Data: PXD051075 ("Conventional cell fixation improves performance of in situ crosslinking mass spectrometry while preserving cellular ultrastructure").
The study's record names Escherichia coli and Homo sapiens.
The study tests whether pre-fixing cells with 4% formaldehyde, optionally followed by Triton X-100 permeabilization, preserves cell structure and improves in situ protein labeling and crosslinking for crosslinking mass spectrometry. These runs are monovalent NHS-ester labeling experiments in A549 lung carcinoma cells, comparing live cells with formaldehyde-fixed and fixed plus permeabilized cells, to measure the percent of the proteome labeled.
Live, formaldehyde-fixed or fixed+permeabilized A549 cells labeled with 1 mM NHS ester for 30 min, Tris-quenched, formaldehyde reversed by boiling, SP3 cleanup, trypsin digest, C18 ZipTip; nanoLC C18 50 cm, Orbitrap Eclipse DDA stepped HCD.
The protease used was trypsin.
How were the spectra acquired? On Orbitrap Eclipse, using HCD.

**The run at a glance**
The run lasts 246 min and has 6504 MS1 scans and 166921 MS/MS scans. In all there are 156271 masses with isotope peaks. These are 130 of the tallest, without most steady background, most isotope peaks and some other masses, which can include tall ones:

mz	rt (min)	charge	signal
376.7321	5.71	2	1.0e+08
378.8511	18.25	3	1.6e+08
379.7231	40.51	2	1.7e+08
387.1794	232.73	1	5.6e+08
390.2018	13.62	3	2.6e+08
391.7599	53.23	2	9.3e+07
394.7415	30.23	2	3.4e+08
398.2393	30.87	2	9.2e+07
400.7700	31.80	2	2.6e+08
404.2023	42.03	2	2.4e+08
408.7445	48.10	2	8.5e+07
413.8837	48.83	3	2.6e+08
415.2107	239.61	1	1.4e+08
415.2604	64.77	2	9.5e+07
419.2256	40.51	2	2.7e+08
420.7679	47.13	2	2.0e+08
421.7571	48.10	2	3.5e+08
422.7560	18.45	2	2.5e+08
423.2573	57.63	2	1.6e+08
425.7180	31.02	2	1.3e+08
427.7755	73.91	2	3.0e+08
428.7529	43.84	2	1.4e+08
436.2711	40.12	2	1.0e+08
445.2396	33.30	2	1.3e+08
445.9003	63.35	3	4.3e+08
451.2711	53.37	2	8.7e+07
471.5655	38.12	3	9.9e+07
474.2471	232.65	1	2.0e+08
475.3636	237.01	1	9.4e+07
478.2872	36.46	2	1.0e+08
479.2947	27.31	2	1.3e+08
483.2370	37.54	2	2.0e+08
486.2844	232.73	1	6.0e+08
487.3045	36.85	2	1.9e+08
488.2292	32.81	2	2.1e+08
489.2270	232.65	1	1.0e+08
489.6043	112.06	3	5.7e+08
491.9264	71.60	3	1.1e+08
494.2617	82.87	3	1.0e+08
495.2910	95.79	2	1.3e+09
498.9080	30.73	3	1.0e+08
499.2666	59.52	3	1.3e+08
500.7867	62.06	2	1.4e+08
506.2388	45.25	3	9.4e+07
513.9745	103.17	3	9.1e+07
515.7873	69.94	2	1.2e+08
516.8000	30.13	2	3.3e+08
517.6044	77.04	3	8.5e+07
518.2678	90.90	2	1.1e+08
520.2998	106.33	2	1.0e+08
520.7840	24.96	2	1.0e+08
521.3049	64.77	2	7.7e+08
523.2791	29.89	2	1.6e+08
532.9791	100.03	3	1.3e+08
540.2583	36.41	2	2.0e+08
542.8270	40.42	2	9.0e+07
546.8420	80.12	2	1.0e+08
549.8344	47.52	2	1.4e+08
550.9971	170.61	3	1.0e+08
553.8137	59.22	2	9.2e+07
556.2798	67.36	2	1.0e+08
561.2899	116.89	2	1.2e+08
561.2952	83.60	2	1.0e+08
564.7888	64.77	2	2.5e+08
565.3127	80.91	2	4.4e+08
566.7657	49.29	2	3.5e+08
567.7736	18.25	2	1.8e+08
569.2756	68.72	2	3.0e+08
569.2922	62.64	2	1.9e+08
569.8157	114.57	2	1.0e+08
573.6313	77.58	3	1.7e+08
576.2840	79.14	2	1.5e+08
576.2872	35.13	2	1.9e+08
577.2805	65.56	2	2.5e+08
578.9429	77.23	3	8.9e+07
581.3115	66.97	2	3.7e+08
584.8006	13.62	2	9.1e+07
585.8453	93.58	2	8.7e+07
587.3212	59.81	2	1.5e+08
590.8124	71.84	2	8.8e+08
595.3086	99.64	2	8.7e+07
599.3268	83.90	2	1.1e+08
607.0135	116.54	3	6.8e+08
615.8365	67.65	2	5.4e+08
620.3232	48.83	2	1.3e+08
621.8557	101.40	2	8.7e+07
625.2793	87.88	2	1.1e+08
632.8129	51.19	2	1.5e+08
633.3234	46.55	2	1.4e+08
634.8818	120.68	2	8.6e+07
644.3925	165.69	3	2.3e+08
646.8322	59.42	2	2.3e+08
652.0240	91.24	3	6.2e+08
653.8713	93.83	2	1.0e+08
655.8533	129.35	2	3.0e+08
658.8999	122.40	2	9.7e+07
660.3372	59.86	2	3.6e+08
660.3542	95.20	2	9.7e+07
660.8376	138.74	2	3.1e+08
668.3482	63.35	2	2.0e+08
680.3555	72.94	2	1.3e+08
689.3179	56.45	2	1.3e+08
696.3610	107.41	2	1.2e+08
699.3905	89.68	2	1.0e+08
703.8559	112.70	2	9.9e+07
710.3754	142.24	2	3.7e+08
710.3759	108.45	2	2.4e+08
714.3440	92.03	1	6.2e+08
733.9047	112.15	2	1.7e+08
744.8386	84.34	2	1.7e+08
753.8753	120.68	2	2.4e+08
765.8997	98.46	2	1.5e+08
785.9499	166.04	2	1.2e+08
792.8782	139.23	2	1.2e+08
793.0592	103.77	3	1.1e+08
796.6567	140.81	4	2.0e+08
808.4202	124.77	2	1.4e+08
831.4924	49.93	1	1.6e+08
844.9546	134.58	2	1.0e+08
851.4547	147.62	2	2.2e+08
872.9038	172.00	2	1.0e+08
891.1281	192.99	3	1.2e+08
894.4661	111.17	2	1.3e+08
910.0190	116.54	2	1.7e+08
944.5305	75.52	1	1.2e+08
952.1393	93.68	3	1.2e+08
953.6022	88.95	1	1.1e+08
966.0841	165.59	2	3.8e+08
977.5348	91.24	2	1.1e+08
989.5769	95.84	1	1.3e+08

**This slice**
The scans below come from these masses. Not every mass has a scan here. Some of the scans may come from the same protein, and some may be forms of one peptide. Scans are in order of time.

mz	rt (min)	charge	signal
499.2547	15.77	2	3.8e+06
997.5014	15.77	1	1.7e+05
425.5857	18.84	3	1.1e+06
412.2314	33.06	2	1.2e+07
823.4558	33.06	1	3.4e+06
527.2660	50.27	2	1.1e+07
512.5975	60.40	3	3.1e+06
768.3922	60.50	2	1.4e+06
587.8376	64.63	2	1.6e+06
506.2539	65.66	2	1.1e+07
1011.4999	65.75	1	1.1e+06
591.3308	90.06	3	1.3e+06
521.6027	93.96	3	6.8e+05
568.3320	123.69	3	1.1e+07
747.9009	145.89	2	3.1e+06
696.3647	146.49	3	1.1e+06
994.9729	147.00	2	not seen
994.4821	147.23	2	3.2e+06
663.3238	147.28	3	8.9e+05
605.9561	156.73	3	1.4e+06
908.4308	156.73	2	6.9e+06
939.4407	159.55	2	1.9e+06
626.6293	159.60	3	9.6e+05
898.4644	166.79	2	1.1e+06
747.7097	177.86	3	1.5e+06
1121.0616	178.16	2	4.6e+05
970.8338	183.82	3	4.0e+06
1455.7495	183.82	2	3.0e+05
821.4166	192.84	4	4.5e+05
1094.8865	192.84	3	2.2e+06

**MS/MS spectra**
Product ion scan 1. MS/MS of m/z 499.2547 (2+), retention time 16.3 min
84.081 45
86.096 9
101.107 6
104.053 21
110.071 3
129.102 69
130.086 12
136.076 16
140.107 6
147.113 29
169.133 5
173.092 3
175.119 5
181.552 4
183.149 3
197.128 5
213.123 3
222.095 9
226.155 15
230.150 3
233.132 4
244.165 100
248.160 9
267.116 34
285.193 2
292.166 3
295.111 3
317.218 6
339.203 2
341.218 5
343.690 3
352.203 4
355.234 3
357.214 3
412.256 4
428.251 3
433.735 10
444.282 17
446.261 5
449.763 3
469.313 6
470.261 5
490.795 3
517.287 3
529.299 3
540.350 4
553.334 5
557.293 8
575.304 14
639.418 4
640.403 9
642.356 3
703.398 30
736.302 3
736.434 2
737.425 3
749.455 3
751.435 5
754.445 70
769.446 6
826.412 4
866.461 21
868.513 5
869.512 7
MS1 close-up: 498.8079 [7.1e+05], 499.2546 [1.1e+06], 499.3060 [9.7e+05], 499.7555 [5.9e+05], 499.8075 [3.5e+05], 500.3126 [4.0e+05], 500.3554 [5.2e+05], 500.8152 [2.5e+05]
ID: MYKEEGLK - 99%
Source protein: Solute carrier family 25 member 3 (SLC25A3, Q00325)
Labelled peaks: 84.081 imm(K-NH3), 86.096 imm(L/I), 101.107 imm(K), 104.053 imm(M), 129.102 y1-H2O, 130.086 y1-NH3, 136.076 imm(Y), 147.113 y1, 267.116 a2, 295.111 b2, 317.218 y3, 343.690 y6-NH3(2+), 352.203 y6(2+), 428.251 y4-H2O, 433.735 y7(2+), 446.261 y4, 557.293 y5-H2O, 575.304 y5, 703.398 y6, 866.461 y7

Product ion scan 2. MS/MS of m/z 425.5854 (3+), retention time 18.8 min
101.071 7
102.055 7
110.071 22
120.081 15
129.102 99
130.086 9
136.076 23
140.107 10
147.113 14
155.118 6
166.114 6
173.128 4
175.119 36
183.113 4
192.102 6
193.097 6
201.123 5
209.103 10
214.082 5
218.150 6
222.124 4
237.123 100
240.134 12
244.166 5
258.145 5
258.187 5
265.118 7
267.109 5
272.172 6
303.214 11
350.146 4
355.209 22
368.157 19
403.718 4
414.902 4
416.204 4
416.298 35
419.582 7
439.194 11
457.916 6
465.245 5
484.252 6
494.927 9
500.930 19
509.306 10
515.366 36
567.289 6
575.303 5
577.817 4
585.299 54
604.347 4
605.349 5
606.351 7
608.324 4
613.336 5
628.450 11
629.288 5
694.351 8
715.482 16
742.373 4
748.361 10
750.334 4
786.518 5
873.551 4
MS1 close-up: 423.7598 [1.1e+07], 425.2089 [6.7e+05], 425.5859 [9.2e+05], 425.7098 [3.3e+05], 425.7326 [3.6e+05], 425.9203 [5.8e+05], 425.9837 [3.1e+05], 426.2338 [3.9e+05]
ID: EKGSSASLVLKR - 99%
Source protein: Solute carrier family 25 member 3 (SLC25A3, Q00325)
Labelled peaks: 102.055 a1, 175.119 y1, 240.134 b2-H2O, 258.145 b2, 258.187 y4(2+), 303.214 y2, 416.298 y3, 419.582 precursor-H2O(3+), 509.306 y10(2+), 515.366 y4, 628.450 y5, 629.288 b7-H2O, 715.482 y6, 742.373 b8-H2O, 786.518 y7, 873.551 y8

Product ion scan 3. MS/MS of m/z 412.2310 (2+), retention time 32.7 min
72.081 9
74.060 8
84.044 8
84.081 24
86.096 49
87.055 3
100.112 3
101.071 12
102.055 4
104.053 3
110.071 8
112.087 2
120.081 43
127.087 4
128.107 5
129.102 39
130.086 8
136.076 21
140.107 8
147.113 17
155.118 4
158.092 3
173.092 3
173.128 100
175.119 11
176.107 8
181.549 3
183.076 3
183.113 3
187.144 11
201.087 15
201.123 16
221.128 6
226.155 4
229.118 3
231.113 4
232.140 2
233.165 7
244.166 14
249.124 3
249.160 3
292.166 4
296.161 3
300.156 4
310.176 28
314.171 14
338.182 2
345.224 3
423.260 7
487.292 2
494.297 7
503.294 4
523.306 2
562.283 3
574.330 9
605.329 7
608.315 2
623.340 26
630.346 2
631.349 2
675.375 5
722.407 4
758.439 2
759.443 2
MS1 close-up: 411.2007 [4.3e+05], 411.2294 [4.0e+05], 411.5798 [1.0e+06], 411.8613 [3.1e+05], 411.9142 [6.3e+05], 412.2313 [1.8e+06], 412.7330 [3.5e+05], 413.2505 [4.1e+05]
ID: TVEALYK - 99%
Source protein: Solute carrier family 25 member 3 (SLC25A3, Q00325)
Labelled peaks: 72.081 imm(V), 74.060 a1, 84.044 imm(E-H2O), 84.081 imm(K-NH3), 86.096 imm(L/I), 102.055 imm(E), 129.102 y1-H2O, 130.086 y1-NH3, 136.076 imm(Y), 147.113 y1, 173.092 internal-EA-CO, 173.128 a2, 183.076 internal-EA-H2O, 183.113 b2-H2O, 201.087 internal-EA, 201.123 b2, 229.118 internal-VE, 292.166 y2-H2O, 296.161 internal-EAL-H2O, 300.156 internal-VEA, 310.176 y2, 314.171 internal-EAL, 423.260 y3, 494.297 y4, 605.329 y5-H2O, 623.340 y5, 722.407 y6

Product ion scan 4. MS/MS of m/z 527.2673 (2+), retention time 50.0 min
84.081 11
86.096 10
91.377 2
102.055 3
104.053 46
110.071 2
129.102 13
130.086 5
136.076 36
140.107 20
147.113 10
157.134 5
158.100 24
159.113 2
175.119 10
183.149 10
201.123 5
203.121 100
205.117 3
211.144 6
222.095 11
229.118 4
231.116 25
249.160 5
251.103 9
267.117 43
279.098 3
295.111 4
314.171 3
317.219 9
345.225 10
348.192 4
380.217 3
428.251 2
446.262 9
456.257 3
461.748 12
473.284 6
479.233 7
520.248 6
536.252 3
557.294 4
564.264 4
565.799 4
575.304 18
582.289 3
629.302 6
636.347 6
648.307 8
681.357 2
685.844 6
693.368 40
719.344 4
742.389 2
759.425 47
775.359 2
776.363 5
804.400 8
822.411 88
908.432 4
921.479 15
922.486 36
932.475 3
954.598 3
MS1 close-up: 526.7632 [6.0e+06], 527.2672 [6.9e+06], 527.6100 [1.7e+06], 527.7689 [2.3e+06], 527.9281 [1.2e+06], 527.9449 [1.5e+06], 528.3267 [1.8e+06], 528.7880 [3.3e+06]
Relative to scan 1, this peptide measures about 56.03 Da heavier. Shared peaks include scan 1's b2, y1, y3, y4 and y5. Moved by the same mass, divided by the ion's charge: that scan's y6 to 759.425, y6(2+) to 380.217, y7 to 922.486, y7(2+) to 461.748.
ID: MYK[+56.0262]EEGLK - 90%
Source protein: Solute carrier family 25 member 3 (SLC25A3, Q00325)
Labelled peaks: 84.081 imm(K-NH3), 86.096 imm(L/I), 102.055 imm(E), 104.053 imm(M), 129.102 y1-H2O, 130.086 y1-NH3, 136.076 imm(Y), 147.113 y1, 267.117 a2, 295.111 b2, 317.219 y3, 380.217 y6(2+), 428.251 y4-H2O, 446.262 y4, 461.748 y7(2+), 479.233 b3, 557.294 y5-H2O, 575.304 y5, 759.425 y6, 922.486 y7

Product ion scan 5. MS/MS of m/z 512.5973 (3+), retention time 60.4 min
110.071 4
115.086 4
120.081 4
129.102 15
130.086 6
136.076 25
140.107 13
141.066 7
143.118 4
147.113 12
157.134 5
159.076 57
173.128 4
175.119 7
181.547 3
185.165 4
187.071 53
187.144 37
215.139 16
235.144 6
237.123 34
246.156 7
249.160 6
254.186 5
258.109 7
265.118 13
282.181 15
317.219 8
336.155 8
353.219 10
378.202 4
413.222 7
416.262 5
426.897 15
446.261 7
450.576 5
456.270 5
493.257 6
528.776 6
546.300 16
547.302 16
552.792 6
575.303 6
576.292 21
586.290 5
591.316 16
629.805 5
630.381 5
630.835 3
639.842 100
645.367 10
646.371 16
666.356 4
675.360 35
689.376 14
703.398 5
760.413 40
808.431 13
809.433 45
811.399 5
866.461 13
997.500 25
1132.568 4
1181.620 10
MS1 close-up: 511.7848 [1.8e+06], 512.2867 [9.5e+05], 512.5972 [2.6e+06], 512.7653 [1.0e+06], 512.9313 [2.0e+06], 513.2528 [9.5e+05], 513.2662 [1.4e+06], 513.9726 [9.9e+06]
Compared with scan 4, the neutral mass is about 482.25 Da heavier. Shared peaks include that scan's y1, y3, y4 and y5.
ID: DAAPK[+56.0262]MYKEEGLK - 90%
Source protein: Solute carrier family 25 member 3 (SLC25A3, Q00325)
Labelled peaks: 129.102 y1-H2O, 130.086 y1-NH3, 136.076 imm(Y), 147.113 y1, 159.076 a2, 187.071 b2, 254.186 internal-PK[+56.0262]-CO, 258.109 b3, 282.181 internal-PK[+56.0262], 317.219 y3, 353.219 internal-APK[+56.0262], 413.222 internal-PK[+56.0262]M, 426.897 y10(3+), 446.261 y4, 450.576 y11(3+), 575.303 y5, 591.316 y9(2+), 630.835 y10-H2O(2+), 639.842 y10(2+), 666.356 y11-H2O(2+), 675.360 y11(2+), 703.398 y6, 866.461 y7, 997.500 y8, 1181.620 y9

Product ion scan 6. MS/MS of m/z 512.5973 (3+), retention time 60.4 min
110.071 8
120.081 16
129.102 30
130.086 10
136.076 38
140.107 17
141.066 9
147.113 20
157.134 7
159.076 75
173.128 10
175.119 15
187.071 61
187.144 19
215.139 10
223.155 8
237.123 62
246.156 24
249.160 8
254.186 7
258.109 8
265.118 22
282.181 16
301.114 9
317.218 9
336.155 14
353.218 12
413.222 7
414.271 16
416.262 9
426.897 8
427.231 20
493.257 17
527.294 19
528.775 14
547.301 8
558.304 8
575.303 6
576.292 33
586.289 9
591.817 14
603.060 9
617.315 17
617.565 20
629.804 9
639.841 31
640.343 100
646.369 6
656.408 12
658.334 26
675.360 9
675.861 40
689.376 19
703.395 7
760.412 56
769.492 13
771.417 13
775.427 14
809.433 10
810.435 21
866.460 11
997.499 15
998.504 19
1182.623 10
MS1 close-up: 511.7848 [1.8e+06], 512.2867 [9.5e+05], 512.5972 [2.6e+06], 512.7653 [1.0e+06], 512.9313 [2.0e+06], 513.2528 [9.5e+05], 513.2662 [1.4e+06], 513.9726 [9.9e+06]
Same precursor as scan 5 and at about the same time. Recurring here: that scan's y3, y5, y6, y7, y8, y10(2+), y10(3+) and y11(2+).
ID: DAAPK[+56.0262]MYKEEGLK - 90%
Source protein: Solute carrier family 25 member 3 (SLC25A3, Q00325)
Labelled peaks: 129.102 y1-H2O, 130.086 y1-NH3, 136.076 imm(Y), 147.113 y1, 159.076 a2, 187.071 b2, 258.109 b3, 317.218 y3, 353.218 internal-APK[+56.0262], 413.222 internal-PK[+56.0262]M, 426.897 y10(3+), 575.303 y5, 639.841 y10(2+), 675.360 y11(2+), 703.395 y6, 866.460 y7, 997.499 y8

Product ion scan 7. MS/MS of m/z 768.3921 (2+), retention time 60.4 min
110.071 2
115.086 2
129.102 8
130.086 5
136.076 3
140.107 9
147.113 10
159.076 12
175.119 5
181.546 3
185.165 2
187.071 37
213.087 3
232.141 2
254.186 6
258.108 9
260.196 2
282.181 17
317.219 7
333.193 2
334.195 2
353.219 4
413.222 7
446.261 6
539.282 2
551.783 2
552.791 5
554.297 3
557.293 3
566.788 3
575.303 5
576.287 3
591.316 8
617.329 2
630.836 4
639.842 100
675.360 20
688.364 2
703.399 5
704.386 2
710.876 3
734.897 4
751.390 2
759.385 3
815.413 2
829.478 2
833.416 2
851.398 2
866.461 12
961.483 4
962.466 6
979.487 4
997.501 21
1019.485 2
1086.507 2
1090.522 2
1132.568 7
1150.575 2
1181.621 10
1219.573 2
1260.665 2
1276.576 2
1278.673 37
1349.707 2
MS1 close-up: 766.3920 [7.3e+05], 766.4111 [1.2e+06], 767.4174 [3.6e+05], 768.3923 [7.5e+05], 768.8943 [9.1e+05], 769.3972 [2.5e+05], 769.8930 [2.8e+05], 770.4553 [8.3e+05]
The same neutral mass as scan 5, at another charge and at about the same time. The peaks in common include that scan's y5, y6, y7, y8, y9, y9(2+), y10(2+) and y11(2+).
ID: DAAPK[+56.0262]MYKEEGLK - 90%
Source protein: Solute carrier family 25 member 3 (SLC25A3, Q00325)
Labelled peaks: 129.102 y1-H2O, 130.086 y1-NH3, 136.076 imm(Y), 147.113 y1, 159.076 a2, 187.071 b2, 254.186 internal-PK[+56.0262]-CO, 258.108 b3, 260.196 y2, 282.181 internal-PK[+56.0262], 317.219 y3, 353.219 internal-APK[+56.0262], 413.222 internal-PK[+56.0262]M, 446.261 y4, 539.282 b5, 557.293 y5-H2O, 575.303 y5, 576.287 internal-PK[+56.0262]MY, 591.316 y9(2+), 630.836 y10-H2O(2+), 639.842 y10(2+), 675.360 y11(2+), 703.399 y6, 710.876 y12(2+), 759.385 precursor-H2O(2+), 833.416 internal-PK[+56.0262]MYKE, 866.461 y7, 961.483 b8, 979.487 y8-H2O, 997.501 y8, 1090.522 b9, 1181.621 y9, 1219.573 b10, 1260.665 y10-H2O, 1276.576 b11, 1278.673 y10, 1349.707 y11

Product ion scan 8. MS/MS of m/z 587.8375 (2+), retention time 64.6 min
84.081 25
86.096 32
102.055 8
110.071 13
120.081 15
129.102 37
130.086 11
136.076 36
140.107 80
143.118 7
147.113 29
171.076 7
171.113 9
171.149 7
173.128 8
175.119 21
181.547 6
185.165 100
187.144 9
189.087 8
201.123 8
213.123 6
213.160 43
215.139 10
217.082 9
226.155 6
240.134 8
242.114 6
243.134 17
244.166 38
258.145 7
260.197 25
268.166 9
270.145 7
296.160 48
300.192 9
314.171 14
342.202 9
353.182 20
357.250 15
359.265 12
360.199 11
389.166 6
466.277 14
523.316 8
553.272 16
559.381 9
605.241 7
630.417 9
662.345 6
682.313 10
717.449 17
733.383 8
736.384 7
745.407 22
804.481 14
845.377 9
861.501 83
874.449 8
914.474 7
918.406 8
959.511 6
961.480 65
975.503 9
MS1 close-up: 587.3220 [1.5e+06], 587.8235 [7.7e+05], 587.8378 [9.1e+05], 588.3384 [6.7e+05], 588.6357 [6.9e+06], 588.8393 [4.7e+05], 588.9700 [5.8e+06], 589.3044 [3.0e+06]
ID: EK[+56.0262]GSSASLVLK - 90%
Source protein: Solute carrier family 25 member 3 (SLC25A3, Q00325)
Labelled peaks: 84.081 imm(K-NH3), 86.096 imm(L/I), 102.055 a1, 129.102 y1-H2O, 130.086 y1-NH3, 147.113 y1, 260.197 y2, 296.160 b2-H2O, 300.192 internal-SLV, 314.171 b2, 353.182 b3-H2O, 359.265 y3, 523.316 y10(2+), 559.381 y5, 630.417 y6, 717.449 y7, 804.481 y8, 861.501 y9

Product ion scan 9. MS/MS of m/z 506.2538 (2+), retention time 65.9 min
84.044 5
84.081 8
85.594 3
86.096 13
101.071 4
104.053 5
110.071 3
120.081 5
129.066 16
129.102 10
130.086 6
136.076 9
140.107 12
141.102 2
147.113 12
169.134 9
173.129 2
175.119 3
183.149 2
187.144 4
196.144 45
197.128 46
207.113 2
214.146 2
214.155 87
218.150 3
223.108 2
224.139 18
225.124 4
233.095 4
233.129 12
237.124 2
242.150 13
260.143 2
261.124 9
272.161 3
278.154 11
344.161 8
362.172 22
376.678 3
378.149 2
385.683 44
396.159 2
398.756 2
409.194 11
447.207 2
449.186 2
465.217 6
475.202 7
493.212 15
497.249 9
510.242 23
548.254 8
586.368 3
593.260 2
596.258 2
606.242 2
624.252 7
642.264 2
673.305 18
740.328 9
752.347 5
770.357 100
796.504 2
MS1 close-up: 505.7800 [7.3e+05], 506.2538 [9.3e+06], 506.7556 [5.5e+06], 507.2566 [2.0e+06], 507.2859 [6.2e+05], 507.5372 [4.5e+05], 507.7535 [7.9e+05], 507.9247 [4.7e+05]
ID: QIPYTMMK - 99%
Source protein: Solute carrier family 25 member 3 (SLC25A3, Q00325)
Labelled peaks: 84.044 imm(Q-NH3), 84.081 imm(K-NH3), 86.096 imm(L/I), 101.071 a1, 104.053 imm(M), 129.102 y1-H2O, 130.086 y1-NH3, 136.076 imm(Y), 147.113 y1, 214.155 a2, 224.139 b2-H2O, 225.124 b2-NH3, 233.095 internal-TM, 242.150 b2, 260.143 y2-H2O, 261.124 y2-NH3, 278.154 y2, 344.161 internal-PYT-H2O, 362.172 internal-PYT, 376.678 y6-H2O(2+), 378.149 internal-YTM-H2O, 385.683 y6(2+), 396.159 internal-YTM, 409.194 y3, 493.212 y4-NH3, 497.249 precursor-H2O(2+), 510.242 y4, 624.252 internal-PYTMM, 673.305 y5, 752.347 y6-H2O, 770.357 y6

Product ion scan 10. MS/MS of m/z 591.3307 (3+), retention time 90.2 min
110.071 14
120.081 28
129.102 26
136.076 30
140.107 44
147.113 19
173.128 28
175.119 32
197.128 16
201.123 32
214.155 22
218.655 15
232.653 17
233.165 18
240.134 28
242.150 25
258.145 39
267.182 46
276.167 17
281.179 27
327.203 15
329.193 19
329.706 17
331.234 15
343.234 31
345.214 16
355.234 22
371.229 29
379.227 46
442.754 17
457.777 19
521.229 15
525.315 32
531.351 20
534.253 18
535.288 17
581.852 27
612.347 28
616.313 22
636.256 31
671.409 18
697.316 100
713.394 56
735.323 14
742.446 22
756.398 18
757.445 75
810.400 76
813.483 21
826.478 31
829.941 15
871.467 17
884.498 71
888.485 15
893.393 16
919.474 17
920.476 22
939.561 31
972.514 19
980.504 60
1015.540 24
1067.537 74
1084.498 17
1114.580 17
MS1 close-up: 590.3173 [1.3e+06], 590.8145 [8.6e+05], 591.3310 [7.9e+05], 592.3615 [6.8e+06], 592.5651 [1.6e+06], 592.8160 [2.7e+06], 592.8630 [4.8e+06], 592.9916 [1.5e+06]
ID: LPRPPPPEMPESLK[+56.0262]K - 85%
Source protein: Solute carrier family 25 member 3 (SLC25A3, Q00325)
Labelled peaks: 129.102 y1-H2O, 147.113 y1, 175.119 b3-H2O(2+), 232.653 b4(2+), 281.179 b5(2+), 329.706 b6(2+), 331.234 y2, 379.227 y6(2+), 442.754 b8(2+), 531.351 y4, 757.445 y6, 871.467 y7-NH3, 884.498 b8, 888.485 y7, 1015.540 b9, 1114.580 y9

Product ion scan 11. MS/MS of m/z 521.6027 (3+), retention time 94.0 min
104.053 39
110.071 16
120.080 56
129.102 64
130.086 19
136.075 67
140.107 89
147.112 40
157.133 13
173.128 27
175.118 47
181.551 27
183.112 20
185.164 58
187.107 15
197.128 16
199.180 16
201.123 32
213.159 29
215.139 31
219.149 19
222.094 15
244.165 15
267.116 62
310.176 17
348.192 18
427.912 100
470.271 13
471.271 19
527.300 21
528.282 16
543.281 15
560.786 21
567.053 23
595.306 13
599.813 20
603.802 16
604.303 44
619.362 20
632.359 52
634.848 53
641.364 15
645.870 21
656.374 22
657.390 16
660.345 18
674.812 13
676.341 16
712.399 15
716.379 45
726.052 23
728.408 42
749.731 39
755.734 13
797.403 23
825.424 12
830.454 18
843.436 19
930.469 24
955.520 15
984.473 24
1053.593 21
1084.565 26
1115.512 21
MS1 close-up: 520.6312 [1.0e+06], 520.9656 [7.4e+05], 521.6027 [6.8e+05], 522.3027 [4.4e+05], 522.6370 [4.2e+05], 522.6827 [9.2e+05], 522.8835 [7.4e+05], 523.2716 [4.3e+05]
Relative to scan 4, the neutral mass is about 509.27 Da heavier. The peaks in common include scan 4's y1. Moved by the same mass, divided by the ion's charge: that scan's y4 to 955.520 (y8 here), y5 to 1084.565 (y9 here), y6(2+) to 634.848 (y10(2+) here), y7(2+) to 716.379 (y11(2+) here).
ID: MYK[+56.0262]EEGLKAFYK - 90%
Source protein: Solute carrier family 25 member 3 (SLC25A3, Q00325)
Labelled peaks: 104.053 imm(M), 120.080 imm(F), 129.102 y1-H2O, 130.086 y1-NH3, 136.075 imm(Y), 147.112 y1, 267.116 a2, 310.176 y2, 528.282 y4, 634.848 y10(2+), 656.374 y5, 716.379 y11(2+), 955.520 y8, 1084.565 y9

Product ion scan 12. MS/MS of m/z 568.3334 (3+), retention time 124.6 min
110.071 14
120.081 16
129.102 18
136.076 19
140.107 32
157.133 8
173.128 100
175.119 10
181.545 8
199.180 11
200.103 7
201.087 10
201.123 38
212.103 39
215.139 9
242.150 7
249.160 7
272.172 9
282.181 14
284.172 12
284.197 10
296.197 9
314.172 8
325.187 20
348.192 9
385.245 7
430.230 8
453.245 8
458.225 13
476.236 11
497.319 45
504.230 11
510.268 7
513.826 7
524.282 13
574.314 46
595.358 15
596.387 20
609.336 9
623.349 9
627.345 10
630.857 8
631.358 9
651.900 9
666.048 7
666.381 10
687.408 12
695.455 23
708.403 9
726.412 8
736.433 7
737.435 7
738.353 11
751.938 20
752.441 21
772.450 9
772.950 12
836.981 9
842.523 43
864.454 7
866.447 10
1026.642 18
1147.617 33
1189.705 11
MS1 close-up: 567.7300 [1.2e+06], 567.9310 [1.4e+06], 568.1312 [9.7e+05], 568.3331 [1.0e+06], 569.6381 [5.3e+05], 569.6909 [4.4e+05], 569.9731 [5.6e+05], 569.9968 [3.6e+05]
Against scan 3, the neutral mass is about 879.53 Da heavier. Shared peaks include that scan's b2. Shifted by that mass: scan 3's y1 to 1026.642 (y8 here), y2 to 1189.705 (y9 here).
ID: TVEALYK[+56.0262]FVVPKPR - 90%
Source protein: Solute carrier family 25 member 3 (SLC25A3, Q00325)
Labelled peaks: 120.081 imm(F), 136.076 imm(Y), 173.128 a2, 175.119 y1, 201.087 internal-EA, 201.123 b2, 249.160 y4(2+), 272.172 y2, 296.197 internal-VVP, 314.172 internal-EAL, 348.192 internal-YK[+56.0262], 497.319 y4, 513.826 y8(2+), 595.358 y9(2+), 596.387 y5, 651.900 y10(2+), 695.455 y6, 751.938 y12(2+), 752.441 y12(2+) iso1, 842.523 y7, 1026.642 y8, 1189.705 y9

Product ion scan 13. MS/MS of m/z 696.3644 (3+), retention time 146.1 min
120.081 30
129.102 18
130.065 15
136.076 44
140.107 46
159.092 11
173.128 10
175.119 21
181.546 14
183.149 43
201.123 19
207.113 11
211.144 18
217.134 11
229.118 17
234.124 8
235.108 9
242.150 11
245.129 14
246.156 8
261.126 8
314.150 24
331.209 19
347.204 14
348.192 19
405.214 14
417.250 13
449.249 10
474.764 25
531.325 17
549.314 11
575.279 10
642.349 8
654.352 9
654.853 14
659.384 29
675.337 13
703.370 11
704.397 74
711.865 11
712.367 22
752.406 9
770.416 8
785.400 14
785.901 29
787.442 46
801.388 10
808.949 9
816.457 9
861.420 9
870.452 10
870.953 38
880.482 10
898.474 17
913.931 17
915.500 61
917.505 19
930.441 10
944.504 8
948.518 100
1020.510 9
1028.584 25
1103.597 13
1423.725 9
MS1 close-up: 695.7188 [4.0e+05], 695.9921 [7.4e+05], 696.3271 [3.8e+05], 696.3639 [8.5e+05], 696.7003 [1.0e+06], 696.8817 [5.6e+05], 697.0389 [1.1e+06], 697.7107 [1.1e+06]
ID: YK[+56.0262]GIFN[+0.9840]GFSVTLKEDGVR - 40%
Source protein: Solute carrier family 25 member 3 (SLC25A3, Q00325), if the peptide is right
Labelled peaks: 120.081 imm(F), 136.076 imm(Y), 175.119 y1, 331.209 y3, 348.192 b2, 405.214 b3, 575.279 y5, 654.352 y12(2+), 654.853 y12(2+) iso1, 703.370 y6, 711.865 y13(2+), 785.400 y14(2+), 816.457 y7, 870.452 y16(2+), 917.505 y8, 1103.597 y10

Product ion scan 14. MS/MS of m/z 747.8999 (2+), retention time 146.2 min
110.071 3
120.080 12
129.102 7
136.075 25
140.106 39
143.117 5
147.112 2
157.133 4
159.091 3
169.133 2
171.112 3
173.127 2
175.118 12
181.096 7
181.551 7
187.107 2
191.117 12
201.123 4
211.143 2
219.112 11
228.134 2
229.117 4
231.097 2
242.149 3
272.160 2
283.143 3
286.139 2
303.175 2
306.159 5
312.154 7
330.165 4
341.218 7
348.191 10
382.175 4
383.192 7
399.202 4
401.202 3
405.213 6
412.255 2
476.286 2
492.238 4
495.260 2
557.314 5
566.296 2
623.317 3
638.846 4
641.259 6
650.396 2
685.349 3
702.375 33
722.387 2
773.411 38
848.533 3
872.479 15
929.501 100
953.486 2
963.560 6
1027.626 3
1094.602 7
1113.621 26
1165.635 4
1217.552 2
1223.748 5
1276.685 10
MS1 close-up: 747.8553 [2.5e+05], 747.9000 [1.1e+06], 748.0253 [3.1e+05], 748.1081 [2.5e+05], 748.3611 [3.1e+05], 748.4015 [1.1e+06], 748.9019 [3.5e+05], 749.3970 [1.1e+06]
ID: AFYK[+56.0262]GVAPLWMR - 90%
Source protein: Solute carrier family 25 member 3 (SLC25A3, Q00325)
Labelled peaks: 120.080 imm(F), 136.075 imm(Y), 143.117 internal-VA-CO, 159.091 imm(W), 171.112 internal-VA, 175.118 y1, 191.117 a2, 211.143 internal-PL, 219.112 b2, 228.134 internal-GVA, 242.149 internal-K[+56.0262]G, 306.159 y2, 341.218 internal-K[+56.0262]GV, 348.191 internal-YK[+56.0262], 382.175 b3, 405.213 internal-YK[+56.0262]G, 412.255 internal-K[+56.0262]GVA, 492.238 y3, 495.260 internal-FYK[+56.0262], 557.314 y9(2+), 566.296 b4, 623.317 b5, 638.846 y10(2+), 685.349 y5-NH3, 702.375 y5, 722.387 b6, 773.411 y6, 872.479 y7, 929.501 y8, 1113.621 y9, 1276.685 y10

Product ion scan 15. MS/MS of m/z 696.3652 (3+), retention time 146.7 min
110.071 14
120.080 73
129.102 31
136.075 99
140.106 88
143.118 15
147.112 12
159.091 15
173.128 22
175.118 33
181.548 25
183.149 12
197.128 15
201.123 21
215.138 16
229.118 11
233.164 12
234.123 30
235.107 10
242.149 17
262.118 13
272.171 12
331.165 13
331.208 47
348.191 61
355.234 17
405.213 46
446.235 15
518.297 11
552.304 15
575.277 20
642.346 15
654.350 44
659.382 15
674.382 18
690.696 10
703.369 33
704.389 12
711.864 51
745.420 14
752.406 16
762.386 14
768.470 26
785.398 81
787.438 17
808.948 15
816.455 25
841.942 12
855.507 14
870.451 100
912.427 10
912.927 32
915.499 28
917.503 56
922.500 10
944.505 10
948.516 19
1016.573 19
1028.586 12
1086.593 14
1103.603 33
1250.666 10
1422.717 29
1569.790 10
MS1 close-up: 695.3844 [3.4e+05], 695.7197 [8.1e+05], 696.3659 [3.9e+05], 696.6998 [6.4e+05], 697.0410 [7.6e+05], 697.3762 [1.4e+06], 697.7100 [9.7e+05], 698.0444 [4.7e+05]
ID: YK[+56.0262]GIFN[+0.9840]GFSVTLKEDGVR - 90%
Source protein: Solute carrier family 25 member 3 (SLC25A3, Q00325)
Labelled peaks: 120.080 imm(F), 136.075 imm(Y), 173.128 internal-VT-CO, 175.118 y1, 197.128 internal-TL-H2O, 201.123 internal-VT, 215.138 internal-TL, 235.107 internal-FS, 242.149 internal-K[+56.0262]G, 331.165 b2-NH3, 331.208 y3, 348.191 b2, 355.234 internal-K[+56.0262]GI, 405.213 b3, 446.235 y4, 518.297 b4, 552.304 y10(2+), 575.277 y5, 654.350 y12(2+), 703.369 y6, 711.864 y13(2+), 762.386 b6-H2O, 785.398 y14(2+), 816.455 y7, 841.942 y15(2+), 870.451 y16(2+), 917.503 y8, 1016.573 y9, 1103.603 y10, 1250.666 y11, 1422.717 y13, 1569.790 y14

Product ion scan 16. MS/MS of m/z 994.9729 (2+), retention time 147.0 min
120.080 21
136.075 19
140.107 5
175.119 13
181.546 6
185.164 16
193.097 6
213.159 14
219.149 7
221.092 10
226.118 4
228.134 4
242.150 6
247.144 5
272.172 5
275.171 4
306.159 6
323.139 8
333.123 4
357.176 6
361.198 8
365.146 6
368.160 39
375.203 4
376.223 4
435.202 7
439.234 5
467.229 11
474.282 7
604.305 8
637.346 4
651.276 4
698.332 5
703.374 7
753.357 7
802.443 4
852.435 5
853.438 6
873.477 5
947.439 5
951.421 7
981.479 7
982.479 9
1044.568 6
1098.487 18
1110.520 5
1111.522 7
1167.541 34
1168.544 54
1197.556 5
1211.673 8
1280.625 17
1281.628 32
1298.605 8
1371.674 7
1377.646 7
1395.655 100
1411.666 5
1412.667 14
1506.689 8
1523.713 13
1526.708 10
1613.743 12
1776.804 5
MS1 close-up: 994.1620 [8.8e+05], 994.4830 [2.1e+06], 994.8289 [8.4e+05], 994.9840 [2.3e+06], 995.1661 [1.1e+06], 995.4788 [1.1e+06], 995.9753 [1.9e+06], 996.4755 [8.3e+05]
ID: VLYSN[+0.9840]MLGEENTYLWR - 98%
Source protein: Solute carrier family 25 member 3 (SLC25A3, Q00325)
Labelled peaks: 136.075 imm(Y), 175.119 y1, 185.164 a2, 213.159 b2, 361.198 y2, 376.223 b3, 474.282 y3, 637.346 y4, 852.435 y6, 981.479 y7, 982.479 y7 iso1, 1110.520 y8, 1167.541 y9, 1280.625 y10, 1411.666 y11

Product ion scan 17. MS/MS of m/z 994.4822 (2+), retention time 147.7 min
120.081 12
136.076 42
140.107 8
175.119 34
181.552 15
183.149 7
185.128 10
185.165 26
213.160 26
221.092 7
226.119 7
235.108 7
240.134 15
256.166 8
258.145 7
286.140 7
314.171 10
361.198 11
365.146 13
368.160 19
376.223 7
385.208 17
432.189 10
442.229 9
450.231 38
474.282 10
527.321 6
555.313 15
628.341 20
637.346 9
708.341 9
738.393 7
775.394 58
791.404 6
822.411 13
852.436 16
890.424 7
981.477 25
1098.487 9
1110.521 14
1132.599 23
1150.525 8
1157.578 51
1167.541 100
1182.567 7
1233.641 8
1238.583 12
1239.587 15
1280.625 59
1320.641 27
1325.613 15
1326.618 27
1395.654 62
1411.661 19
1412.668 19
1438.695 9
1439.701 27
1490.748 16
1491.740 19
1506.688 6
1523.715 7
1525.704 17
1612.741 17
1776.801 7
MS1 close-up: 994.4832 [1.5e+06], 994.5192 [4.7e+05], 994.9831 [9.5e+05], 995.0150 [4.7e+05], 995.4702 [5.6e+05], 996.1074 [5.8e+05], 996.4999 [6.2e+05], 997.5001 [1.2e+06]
Compared with scan 16, the neutral mass is about 0.98 Da lighter. Shared peaks include that scan's y3, y4, y6, y7, y8, y9, y10 and y11.
ID: VLYSNMLGEENTYLWR - 99%
Source protein: Solute carrier family 25 member 3 (SLC25A3, Q00325)
Labelled peaks: 136.076 imm(Y), 175.119 y1, 185.165 a2, 213.160 b2, 361.198 y2, 365.146 internal-YSN, 376.223 b3, 474.282 y3, 637.346 y4, 708.341 b6, 738.393 y5, 852.436 y6, 981.477 y7, 1110.521 y8, 1150.525 y9-NH3, 1167.541 y9, 1280.625 y10, 1411.661 y11, 1412.668 y11 iso1, 1525.704 y12, 1612.741 y13
Likely co-fragmented peptide: AIAELGIYPAVDPLDSTSR, charge 2, m/z 994.52; its peaks: 185.128 b2, 256.166 b3, 385.208 b4, 450.231 y4, 555.313 b6, 775.394 y7, 890.424 y8, 1157.578 y11, 1320.641 y12, 1490.748 y14

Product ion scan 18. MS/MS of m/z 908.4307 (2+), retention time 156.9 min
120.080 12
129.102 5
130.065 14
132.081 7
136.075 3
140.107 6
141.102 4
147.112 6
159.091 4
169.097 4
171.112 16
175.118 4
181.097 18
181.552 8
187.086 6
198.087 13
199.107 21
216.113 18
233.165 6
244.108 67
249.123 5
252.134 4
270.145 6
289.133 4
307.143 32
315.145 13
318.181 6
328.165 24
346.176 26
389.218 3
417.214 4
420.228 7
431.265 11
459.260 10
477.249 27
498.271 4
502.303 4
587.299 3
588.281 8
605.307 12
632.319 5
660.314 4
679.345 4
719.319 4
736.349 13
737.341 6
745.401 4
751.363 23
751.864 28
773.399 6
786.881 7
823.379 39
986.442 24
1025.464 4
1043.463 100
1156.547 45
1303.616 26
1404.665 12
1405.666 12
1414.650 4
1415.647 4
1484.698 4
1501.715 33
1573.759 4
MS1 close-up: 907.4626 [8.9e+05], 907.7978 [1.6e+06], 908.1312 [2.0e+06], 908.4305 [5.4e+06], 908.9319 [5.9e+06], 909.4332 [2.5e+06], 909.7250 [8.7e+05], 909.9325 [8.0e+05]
ID: GWAPTFLGYSMQGLC[+57.0215]K - 99%
Source protein: Solute carrier family 25 member 3 (SLC25A3, Q00325)
Labelled peaks: 120.080 imm(F), 129.102 y1-H2O, 136.075 imm(Y), 141.102 internal-AP-CO, 147.112 y1, 159.091 imm(W), 169.097 internal-AP, 171.112 internal-LG, 181.097 internal-PT-H2O, 199.107 internal-PT, 216.113 a2, 244.108 b2, 249.123 internal-TF, 252.134 internal-APT-H2O, 270.145 internal-APT, 289.133 y2-H2O, 307.143 y2, 315.145 b3, 318.181 internal-FLG, 328.165 internal-PTF-H2O, 346.176 internal-PTF, 417.214 internal-APTF, 420.228 y3, 459.260 internal-PTFL, 477.249 y4, 588.281 y5-NH3, 605.307 y5, 632.319 a6, 660.314 b6, 679.345 internal-PTFLGY, 719.319 y6-NH3, 736.349 y6, 745.401 a7, 751.363 y13(2+), 751.864 y13(2+) iso1, 773.399 b7, 786.881 y14(2+), 823.379 y7, 986.442 y8, 1043.463 y9, 1156.547 y10, 1303.616 y11, 1404.665 y12, 1405.666 y12 iso1, 1484.698 y13-NH3, 1501.715 y13

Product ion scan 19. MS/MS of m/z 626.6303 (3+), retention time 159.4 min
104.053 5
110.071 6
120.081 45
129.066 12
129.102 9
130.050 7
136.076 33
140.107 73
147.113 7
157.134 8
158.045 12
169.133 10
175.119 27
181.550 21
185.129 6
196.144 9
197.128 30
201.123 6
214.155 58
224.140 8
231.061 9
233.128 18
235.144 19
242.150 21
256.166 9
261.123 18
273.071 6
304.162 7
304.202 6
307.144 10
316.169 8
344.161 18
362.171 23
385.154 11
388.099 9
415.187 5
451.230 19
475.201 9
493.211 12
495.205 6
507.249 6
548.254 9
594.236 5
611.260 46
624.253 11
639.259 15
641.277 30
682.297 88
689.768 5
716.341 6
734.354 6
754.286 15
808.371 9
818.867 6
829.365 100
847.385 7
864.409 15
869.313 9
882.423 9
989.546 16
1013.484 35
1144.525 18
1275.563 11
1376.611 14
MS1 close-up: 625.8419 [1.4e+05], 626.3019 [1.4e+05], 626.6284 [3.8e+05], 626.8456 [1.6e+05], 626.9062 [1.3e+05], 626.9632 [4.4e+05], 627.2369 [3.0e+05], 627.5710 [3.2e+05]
Compared with scan 9, this peptide measures about 866.38 Da heavier. Recurring here: scan 9's b2. Moved by the same mass, divided by the ion's charge: that scan's y1 to 1013.484 (y7 here), y2 to 1144.525 (y8 here), y3 to 1275.563 (y9 here), y4 to 1376.611 (y10 here), y6(2+) to 818.867 (y12(2+) here).
ID: QIPYTMMK[+56.0262]FAC[+57.0215]FER - 90%
Source protein: Solute carrier family 25 member 3 (SLC25A3, Q00325)
Labelled peaks: 104.053 imm(M), 120.081 imm(F), 136.076 imm(Y), 175.119 y1, 214.155 a2, 224.140 b2-H2O, 233.128 internal-PY-CO, 242.150 b2, 261.123 internal-PY, 304.162 y2, 316.169 internal-MK[+56.0262], 344.161 internal-PYT-H2O, 362.171 internal-PYT, 415.187 y6(2+), 451.230 y3, 493.211 internal-PYTM, 507.249 y7(2+), 548.254 internal-TMMK[+56.0262], 594.236 y4-NH3, 611.260 y4, 624.253 internal-PYTMM, 682.297 y5, 716.341 b6-H2O, 734.354 b6, 808.371 internal-PYTMMK[+56.0262], 818.867 y12(2+), 829.365 y6, 847.385 b7-H2O, 1013.484 y7, 1144.525 y8, 1275.563 y9, 1376.611 y10

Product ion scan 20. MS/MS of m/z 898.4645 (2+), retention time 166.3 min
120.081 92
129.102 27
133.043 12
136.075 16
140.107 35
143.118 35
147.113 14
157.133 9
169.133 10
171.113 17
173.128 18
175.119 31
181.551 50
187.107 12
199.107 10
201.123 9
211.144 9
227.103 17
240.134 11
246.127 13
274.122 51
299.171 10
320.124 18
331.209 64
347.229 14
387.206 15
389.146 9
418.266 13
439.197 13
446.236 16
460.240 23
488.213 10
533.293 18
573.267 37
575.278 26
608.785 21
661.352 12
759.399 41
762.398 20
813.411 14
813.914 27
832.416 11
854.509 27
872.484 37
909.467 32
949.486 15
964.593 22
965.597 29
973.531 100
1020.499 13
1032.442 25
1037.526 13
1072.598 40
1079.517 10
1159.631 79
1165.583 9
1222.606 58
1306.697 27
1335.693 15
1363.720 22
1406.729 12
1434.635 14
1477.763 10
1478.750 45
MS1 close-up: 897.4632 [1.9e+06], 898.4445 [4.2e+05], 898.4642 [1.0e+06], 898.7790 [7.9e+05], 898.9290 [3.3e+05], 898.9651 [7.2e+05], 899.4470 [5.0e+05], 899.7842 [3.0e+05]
Against scan 15, this peptide measures about 291.16 Da lighter. Recurring here: that scan's y1, y3, y4 and y5.
ID: GIFN[+0.9840]GFSVTLK[+56.0262]EDGVR - 90%
Source protein: Solute carrier family 25 member 3 (SLC25A3, Q00325)
Labelled peaks: 120.081 imm(F), 143.118 a2, 171.113 b2, 173.128 internal-VT-CO, 175.119 y1, 187.107 internal-SV, 201.123 internal-VT, 320.124 internal-FN[+0.9840]G, 331.209 y3, 446.236 y4, 575.278 y5, 759.399 y6, 813.411 y14(2+), 813.914 y14(2+) iso1, 872.484 y7, 973.531 y8, 1020.499 b10-NH3, 1037.526 b10, 1072.598 y9, 1159.631 y10, 1306.697 y11, 1363.720 y12, 1478.750 y13

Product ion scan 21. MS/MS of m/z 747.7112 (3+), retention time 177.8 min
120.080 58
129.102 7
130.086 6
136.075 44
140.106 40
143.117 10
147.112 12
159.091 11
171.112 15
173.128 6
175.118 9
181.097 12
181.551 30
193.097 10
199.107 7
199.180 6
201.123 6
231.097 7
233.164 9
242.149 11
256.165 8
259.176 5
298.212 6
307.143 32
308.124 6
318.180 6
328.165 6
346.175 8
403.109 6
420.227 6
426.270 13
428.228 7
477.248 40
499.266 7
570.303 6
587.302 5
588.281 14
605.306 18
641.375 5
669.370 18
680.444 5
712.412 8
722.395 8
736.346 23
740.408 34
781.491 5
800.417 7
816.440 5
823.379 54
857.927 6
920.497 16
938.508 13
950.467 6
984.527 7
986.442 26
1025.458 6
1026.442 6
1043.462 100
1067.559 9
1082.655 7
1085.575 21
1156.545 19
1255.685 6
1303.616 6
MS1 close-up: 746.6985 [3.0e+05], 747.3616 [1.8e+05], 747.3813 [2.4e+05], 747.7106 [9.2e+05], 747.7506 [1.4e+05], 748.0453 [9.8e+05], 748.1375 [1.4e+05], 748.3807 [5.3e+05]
Relative to scan 18, this peptide measures about 425.26 Da heavier. Recurring here: scan 18's y4, y5, y6, y7, y8, y9, y10 and y11. Moved by the same mass: scan 18's b2 to 669.370 (b6 here), b3 to 740.408 (b7 here), b6 to 1085.575 (b10 here).
ID: GLAK[+56.0262]GWAPTFLGYSMQGLC[+57.0215]K - 85%
Source protein: Solute carrier family 25 member 3 (SLC25A3, Q00325)
Labelled peaks: 120.080 imm(F), 129.102 y1-H2O, 130.086 y1-NH3, 136.075 imm(Y), 143.117 a2, 147.112 y1, 159.091 imm(W), 171.112 b2, 181.097 internal-PT-H2O, 199.107 internal-PT, 242.149 b3, 256.165 internal-AK[+56.0262], 307.143 y2, 308.124 internal-GYS, 318.180 internal-FLG, 328.165 internal-PTF-H2O, 346.175 internal-PTF, 420.227 y3, 426.270 b4, 428.228 internal-K[+56.0262]GW, 477.248 y4, 499.266 internal-AK[+56.0262]GW, 588.281 y5-NH3, 605.306 y5, 641.375 a6, 669.370 b6, 712.412 a7, 722.395 b7-H2O, 736.346 y6, 740.408 b7, 823.379 y7, 920.497 b9-H2O, 938.508 b9, 986.442 y8, 1025.458 y9-H2O, 1026.442 y9-NH3, 1043.462 y9, 1067.559 b10-H2O, 1085.575 b10, 1156.545 y10, 1255.685 b12, 1303.616 y11

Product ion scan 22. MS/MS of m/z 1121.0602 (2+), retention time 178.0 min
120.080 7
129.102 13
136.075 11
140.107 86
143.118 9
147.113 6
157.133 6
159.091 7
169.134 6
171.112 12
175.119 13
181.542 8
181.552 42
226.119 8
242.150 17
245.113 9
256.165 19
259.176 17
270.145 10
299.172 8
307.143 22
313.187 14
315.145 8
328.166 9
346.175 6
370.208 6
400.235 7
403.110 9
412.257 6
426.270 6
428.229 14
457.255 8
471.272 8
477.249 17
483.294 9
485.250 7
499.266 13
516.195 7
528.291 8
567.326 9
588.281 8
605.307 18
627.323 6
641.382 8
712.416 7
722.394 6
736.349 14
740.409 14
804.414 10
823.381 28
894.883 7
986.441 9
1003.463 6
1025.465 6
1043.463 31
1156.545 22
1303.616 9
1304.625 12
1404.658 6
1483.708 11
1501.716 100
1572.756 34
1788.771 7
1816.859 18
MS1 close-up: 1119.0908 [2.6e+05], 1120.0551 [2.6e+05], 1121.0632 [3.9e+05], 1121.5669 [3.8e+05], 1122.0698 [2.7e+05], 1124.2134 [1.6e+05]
Same neutral mass as scan 21, at another charge and at about the same time. Shared peaks include scan 21's y4, y5, y6, y7, y8, y9, y10 and y11.
ID: GLAK[+56.0262]GWAPTFLGYSMQGLC[+57.0215]K - 90%
Source protein: Solute carrier family 25 member 3 (SLC25A3, Q00325)
Labelled peaks: 120.080 imm(F), 129.102 y1-H2O, 136.075 imm(Y), 143.118 a2, 147.113 y1, 159.091 imm(W), 171.112 b2, 242.150 b3, 256.165 internal-AK[+56.0262], 270.145 internal-APT, 299.172 internal-QGL, 307.143 y2, 313.187 internal-AK[+56.0262]G, 315.145 internal-GWA, 328.166 internal-PTF-H2O, 346.175 internal-PTF, 426.270 b4, 428.229 internal-K[+56.0262]GW, 477.249 y4, 483.294 b5, 499.266 internal-AK[+56.0262]GW, 588.281 y5-NH3, 605.307 y5, 712.416 a7, 722.394 b7-H2O, 736.349 y6, 740.409 b7, 823.381 y7, 986.441 y8, 1043.463 y9, 1156.545 y10, 1303.616 y11, 1304.625 y11 iso1, 1404.658 y12, 1483.708 y13-H2O, 1501.716 y13, 1572.756 y14

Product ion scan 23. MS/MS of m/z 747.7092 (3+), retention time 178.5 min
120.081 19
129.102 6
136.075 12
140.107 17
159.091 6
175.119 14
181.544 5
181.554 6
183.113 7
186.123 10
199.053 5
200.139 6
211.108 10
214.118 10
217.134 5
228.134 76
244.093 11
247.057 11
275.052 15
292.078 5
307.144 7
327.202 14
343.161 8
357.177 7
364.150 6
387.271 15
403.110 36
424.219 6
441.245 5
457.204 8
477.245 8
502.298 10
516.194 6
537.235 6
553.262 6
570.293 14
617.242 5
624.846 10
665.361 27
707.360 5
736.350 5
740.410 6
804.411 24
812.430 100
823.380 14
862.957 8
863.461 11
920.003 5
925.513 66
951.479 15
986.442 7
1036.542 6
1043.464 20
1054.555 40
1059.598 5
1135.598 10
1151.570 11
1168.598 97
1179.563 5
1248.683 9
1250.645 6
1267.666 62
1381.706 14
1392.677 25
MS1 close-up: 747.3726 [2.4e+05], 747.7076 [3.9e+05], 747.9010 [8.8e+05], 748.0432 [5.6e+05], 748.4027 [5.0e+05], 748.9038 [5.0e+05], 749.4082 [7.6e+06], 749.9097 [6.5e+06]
ID: GLAK[+56.0262]GWAPTFLGYSMQGLC[+57.0215]K - 35%
Source protein: Solute carrier family 25 member 3 (SLC25A3, Q00325), if the peptide is right
Labelled peaks: 120.081 imm(F), 129.102 y1-H2O, 136.075 imm(Y), 159.091 imm(W), 307.144 y2, 477.245 y4, 736.350 y6, 740.410 b7, 823.380 y7, 986.442 y8, 1043.464 y9

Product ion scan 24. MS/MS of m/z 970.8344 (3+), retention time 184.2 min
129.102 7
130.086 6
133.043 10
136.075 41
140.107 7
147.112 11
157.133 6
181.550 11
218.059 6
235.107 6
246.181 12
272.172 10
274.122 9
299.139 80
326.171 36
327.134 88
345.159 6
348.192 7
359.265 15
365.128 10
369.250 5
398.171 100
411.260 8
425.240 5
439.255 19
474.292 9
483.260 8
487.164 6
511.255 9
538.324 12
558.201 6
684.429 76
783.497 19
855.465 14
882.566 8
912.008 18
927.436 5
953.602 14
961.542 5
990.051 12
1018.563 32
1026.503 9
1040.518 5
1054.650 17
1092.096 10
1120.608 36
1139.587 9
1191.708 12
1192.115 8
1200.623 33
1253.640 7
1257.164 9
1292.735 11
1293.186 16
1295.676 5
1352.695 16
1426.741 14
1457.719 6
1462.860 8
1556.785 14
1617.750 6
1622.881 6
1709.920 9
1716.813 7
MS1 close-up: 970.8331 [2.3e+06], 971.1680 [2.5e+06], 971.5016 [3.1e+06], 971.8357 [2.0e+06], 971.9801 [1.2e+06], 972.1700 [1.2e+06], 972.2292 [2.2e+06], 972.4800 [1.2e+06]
ID: YYALC[+57.0215]GFGGVLSC[+57.0215]GLTHTAVVPLDLVK - 99%
Source protein: a variant or close relative of Solute carrier family 25 member 3 (SLC25A3, Q00325)
Labelled peaks: 129.102 y1-H2O, 130.086 y1-NH3, 133.043 imm(C(cam)), 136.075 imm(Y), 147.112 y1, 218.059 internal-C[+57.0215]G, 235.107 internal-YA, 246.181 y2, 274.122 internal-LC[+57.0215], 299.139 a2, 326.171 internal-PLD, 327.134 b2, 345.159 internal-ALC[+57.0215], 348.192 internal-YAL, 359.265 y3, 365.128 internal-C[+57.0215]GF, 398.171 b3, 425.240 internal-VPLD, 439.255 internal-PLDL, 474.292 y4, 483.260 a4, 511.255 b4, 538.324 internal-PLDLV, 684.429 y6, 783.497 y7, 855.465 y16(2+), 882.566 y8, 912.008 y17(2+), 953.602 y9, 961.542 y18(2+), 990.051 y19(2+), 1018.563 y20(2+), 1054.650 y10, 1092.096 y21(2+), 1120.608 y22(2+), 1191.708 y11, 1192.115 y23-NH3(2+), 1200.623 y23(2+), 1257.164 y24(2+), 1462.860 y14, 1622.881 y15, 1709.920 y16

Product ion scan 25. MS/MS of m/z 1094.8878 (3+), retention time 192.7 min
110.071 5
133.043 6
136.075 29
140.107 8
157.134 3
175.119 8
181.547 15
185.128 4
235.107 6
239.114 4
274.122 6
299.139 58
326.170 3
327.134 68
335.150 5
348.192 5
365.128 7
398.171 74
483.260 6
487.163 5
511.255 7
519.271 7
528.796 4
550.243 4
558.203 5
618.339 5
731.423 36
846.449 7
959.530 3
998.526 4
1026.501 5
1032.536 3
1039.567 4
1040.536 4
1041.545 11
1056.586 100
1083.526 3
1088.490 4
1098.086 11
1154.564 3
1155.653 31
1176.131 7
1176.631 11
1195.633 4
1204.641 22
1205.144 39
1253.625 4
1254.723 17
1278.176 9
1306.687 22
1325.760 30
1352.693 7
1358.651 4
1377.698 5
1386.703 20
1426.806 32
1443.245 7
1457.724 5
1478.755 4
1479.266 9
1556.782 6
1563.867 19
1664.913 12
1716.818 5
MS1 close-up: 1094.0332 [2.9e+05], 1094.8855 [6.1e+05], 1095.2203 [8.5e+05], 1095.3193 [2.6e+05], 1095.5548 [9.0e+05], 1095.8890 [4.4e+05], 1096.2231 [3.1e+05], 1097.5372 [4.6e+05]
Against scan 24, this peptide measures about 372.16 Da heavier. Shared peaks include scan 24's b2, b3 and b4. Moved by the same mass: that scan's y1 to 519.271 (y3 here), y2 to 618.339 (y4 here), y3 to 731.423 (y5 here), y4 to 846.449 (y6 here), y6 to 1056.586 (y8 here).
ID: YYALC[+57.0215]GFGGVLSC[+57.0215]GLTHTAVVPLDLVK[+56.0262]C[+57.0215]R - 90%
Source protein: a variant or close relative of Solute carrier family 25 member 3 (SLC25A3, Q00325)
Labelled peaks: 110.071 imm(H), 133.043 imm(C(cam)), 136.075 imm(Y), 157.134 internal-AL-CO, 175.119 y1, 185.128 internal-AL, 235.107 internal-YA, 239.114 internal-TH, 274.122 internal-LC[+57.0215], 299.139 a2, 326.170 internal-PLD, 327.134 b2, 335.150 y2, 348.192 internal-YAL, 365.128 internal-C[+57.0215]GF, 398.171 b3, 483.260 a4, 511.255 b4, 519.271 y3, 528.796 y8(2+), 618.339 y4, 731.423 y5, 846.449 y6, 959.530 y7, 1032.536 y18-H2O(2+), 1039.567 y8-NH3, 1040.536 y28(3+), 1041.545 y18(2+), 1056.586 y8, 1088.490 b10, 1098.086 y19(2+), 1155.653 y9, 1176.131 y21(2+), 1176.631 y21(2+) iso1, 1195.633 y22-H2O(2+), 1204.641 y22(2+), 1205.144 y22(2+) iso1, 1254.723 y10, 1278.176 y23(2+), 1306.687 y24(2+), 1325.760 y11, 1377.698 y25-H2O(2+), 1386.703 y25(2+), 1426.806 y12, 1443.245 y26(2+), 1478.755 y27(2+), 1479.266 y27(2+) iso1, 1563.867 y13, 1664.913 y14

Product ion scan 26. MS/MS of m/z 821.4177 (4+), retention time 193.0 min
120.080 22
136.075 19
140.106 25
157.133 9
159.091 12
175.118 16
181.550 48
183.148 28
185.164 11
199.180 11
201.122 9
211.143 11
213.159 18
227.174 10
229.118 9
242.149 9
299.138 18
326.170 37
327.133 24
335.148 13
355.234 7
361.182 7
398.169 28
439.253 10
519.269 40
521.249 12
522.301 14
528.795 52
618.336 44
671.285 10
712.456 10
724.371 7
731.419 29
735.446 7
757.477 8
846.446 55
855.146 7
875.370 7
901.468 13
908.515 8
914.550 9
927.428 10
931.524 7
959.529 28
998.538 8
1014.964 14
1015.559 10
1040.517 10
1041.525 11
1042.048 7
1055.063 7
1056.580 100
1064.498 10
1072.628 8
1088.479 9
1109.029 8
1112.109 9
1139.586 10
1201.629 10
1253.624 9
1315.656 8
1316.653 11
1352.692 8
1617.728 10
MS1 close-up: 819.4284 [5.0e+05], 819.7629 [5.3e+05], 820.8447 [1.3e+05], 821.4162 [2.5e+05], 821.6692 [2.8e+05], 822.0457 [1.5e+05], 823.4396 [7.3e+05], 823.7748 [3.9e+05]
Same neutral mass as scan 25, at another charge and at about the same time. Shared peaks include that scan's y2, y3, y4, y5, y6, y7, y8 and y8(2+).
ID: YYALC[+57.0215]GFGGVLSC[+57.0215]GLTHTAVVPLDLVK[+56.0262]C[+57.0215]R - 90%
Source protein: a variant or close relative of Solute carrier family 25 member 3 (SLC25A3, Q00325)
Labelled peaks: 120.080 imm(F), 136.075 imm(Y), 175.118 y1, 183.148 internal-PL-CO, 185.164 internal-VL-CO, 201.122 internal-LS, 211.143 internal-PL, 213.159 internal-VL, 229.118 internal-LD, 299.138 a2, 326.170 internal-PLD, 327.133 b2, 335.148 y2, 398.169 b3, 439.253 internal-PLDL, 519.269 y3, 528.795 y8(2+), 618.336 y4, 671.285 b5, 731.419 y5, 846.446 y6, 875.370 b7, 959.529 y7, 1014.964 b19(2+), 1056.580 y8, 1064.498 b20(2+), 1088.479 b10

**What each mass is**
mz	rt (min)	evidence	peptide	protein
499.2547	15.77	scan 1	MYKEEGLK	SLC25A3
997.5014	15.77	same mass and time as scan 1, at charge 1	MYKEEGLK	SLC25A3
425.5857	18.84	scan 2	EKGSSASLVLKR	SLC25A3
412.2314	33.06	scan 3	TVEALYK	SLC25A3
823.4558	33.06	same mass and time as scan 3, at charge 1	TVEALYK	SLC25A3
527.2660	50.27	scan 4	MYK[+56.0262]EEGLK	SLC25A3
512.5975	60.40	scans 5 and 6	DAAPK[+56.0262]MYKEEGLK	SLC25A3
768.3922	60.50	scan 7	DAAPK[+56.0262]MYKEEGLK	SLC25A3
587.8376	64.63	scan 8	EK[+56.0262]GSSASLVLK	SLC25A3
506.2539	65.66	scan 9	QIPYTMMK	SLC25A3
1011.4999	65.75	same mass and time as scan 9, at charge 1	QIPYTMMK	SLC25A3
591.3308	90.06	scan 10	LPRPPPPEMPESLK[+56.0262]K	SLC25A3
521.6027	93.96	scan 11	MYK[+56.0262]EEGLKAFYK	SLC25A3
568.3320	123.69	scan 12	TVEALYK[+56.0262]FVVPKPR	SLC25A3
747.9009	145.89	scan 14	AFYK[+56.0262]GVAPLWMR	SLC25A3
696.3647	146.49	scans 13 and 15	YK[+56.0262]GIFN[+0.9840]GFSVTLKEDGVR	SLC25A3
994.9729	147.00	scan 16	VLYSN[+0.9840]MLGEENTYLWR	SLC25A3
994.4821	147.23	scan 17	VLYSNMLGEENTYLWR	SLC25A3
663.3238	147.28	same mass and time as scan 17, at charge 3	VLYSNMLGEENTYLWR	SLC25A3
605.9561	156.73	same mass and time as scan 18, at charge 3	GWAPTFLGYSMQGLC[+57.0215]K	SLC25A3
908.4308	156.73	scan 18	GWAPTFLGYSMQGLC[+57.0215]K	SLC25A3
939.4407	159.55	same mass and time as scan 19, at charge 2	QIPYTMMK[+56.0262]FAC[+57.0215]FER	SLC25A3
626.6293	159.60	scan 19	QIPYTMMK[+56.0262]FAC[+57.0215]FER	SLC25A3
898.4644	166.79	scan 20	GIFN[+0.9840]GFSVTLK[+56.0262]EDGVR	SLC25A3
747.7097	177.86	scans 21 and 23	GLAK[+56.0262]GWAPTFLGYSMQGLC[+57.0215]K	SLC25A3
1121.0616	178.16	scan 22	GLAK[+56.0262]GWAPTFLGYSMQGLC[+57.0215]K	SLC25A3
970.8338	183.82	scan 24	YYALC[+57.0215]GFGGVLSC[+57.0215]GLTHTAVVPLDLVK	a variant or close relative of SLC25A3
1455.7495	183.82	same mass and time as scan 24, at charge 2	YYALC[+57.0215]GFGGVLSC[+57.0215]GLTHTAVVPLDLVK	a variant or close relative of SLC25A3
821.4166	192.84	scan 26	YYALC[+57.0215]GFGGVLSC[+57.0215]GLTHTAVVPLDLVK[+56.0262]C[+57.0215]R	a variant or close relative of SLC25A3
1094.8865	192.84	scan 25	YYALC[+57.0215]GFGGVLSC[+57.0215]GLTHTAVVPLDLVK[+56.0262]C[+57.0215]R	a variant or close relative of SLC25A3

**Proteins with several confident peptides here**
- Scans 1, 2, 3, 4, 5, 6, 7, 8, 9, 10, 11, 12, 14, 15, 16, 17, 18, 19, 20, 21, 22, 24, 25 and 26: 18 peptides of Solute carrier family 25 member 3 (SLC25A3, Q00325) or of its close relatives. Scans 13 and 23 may belong here too.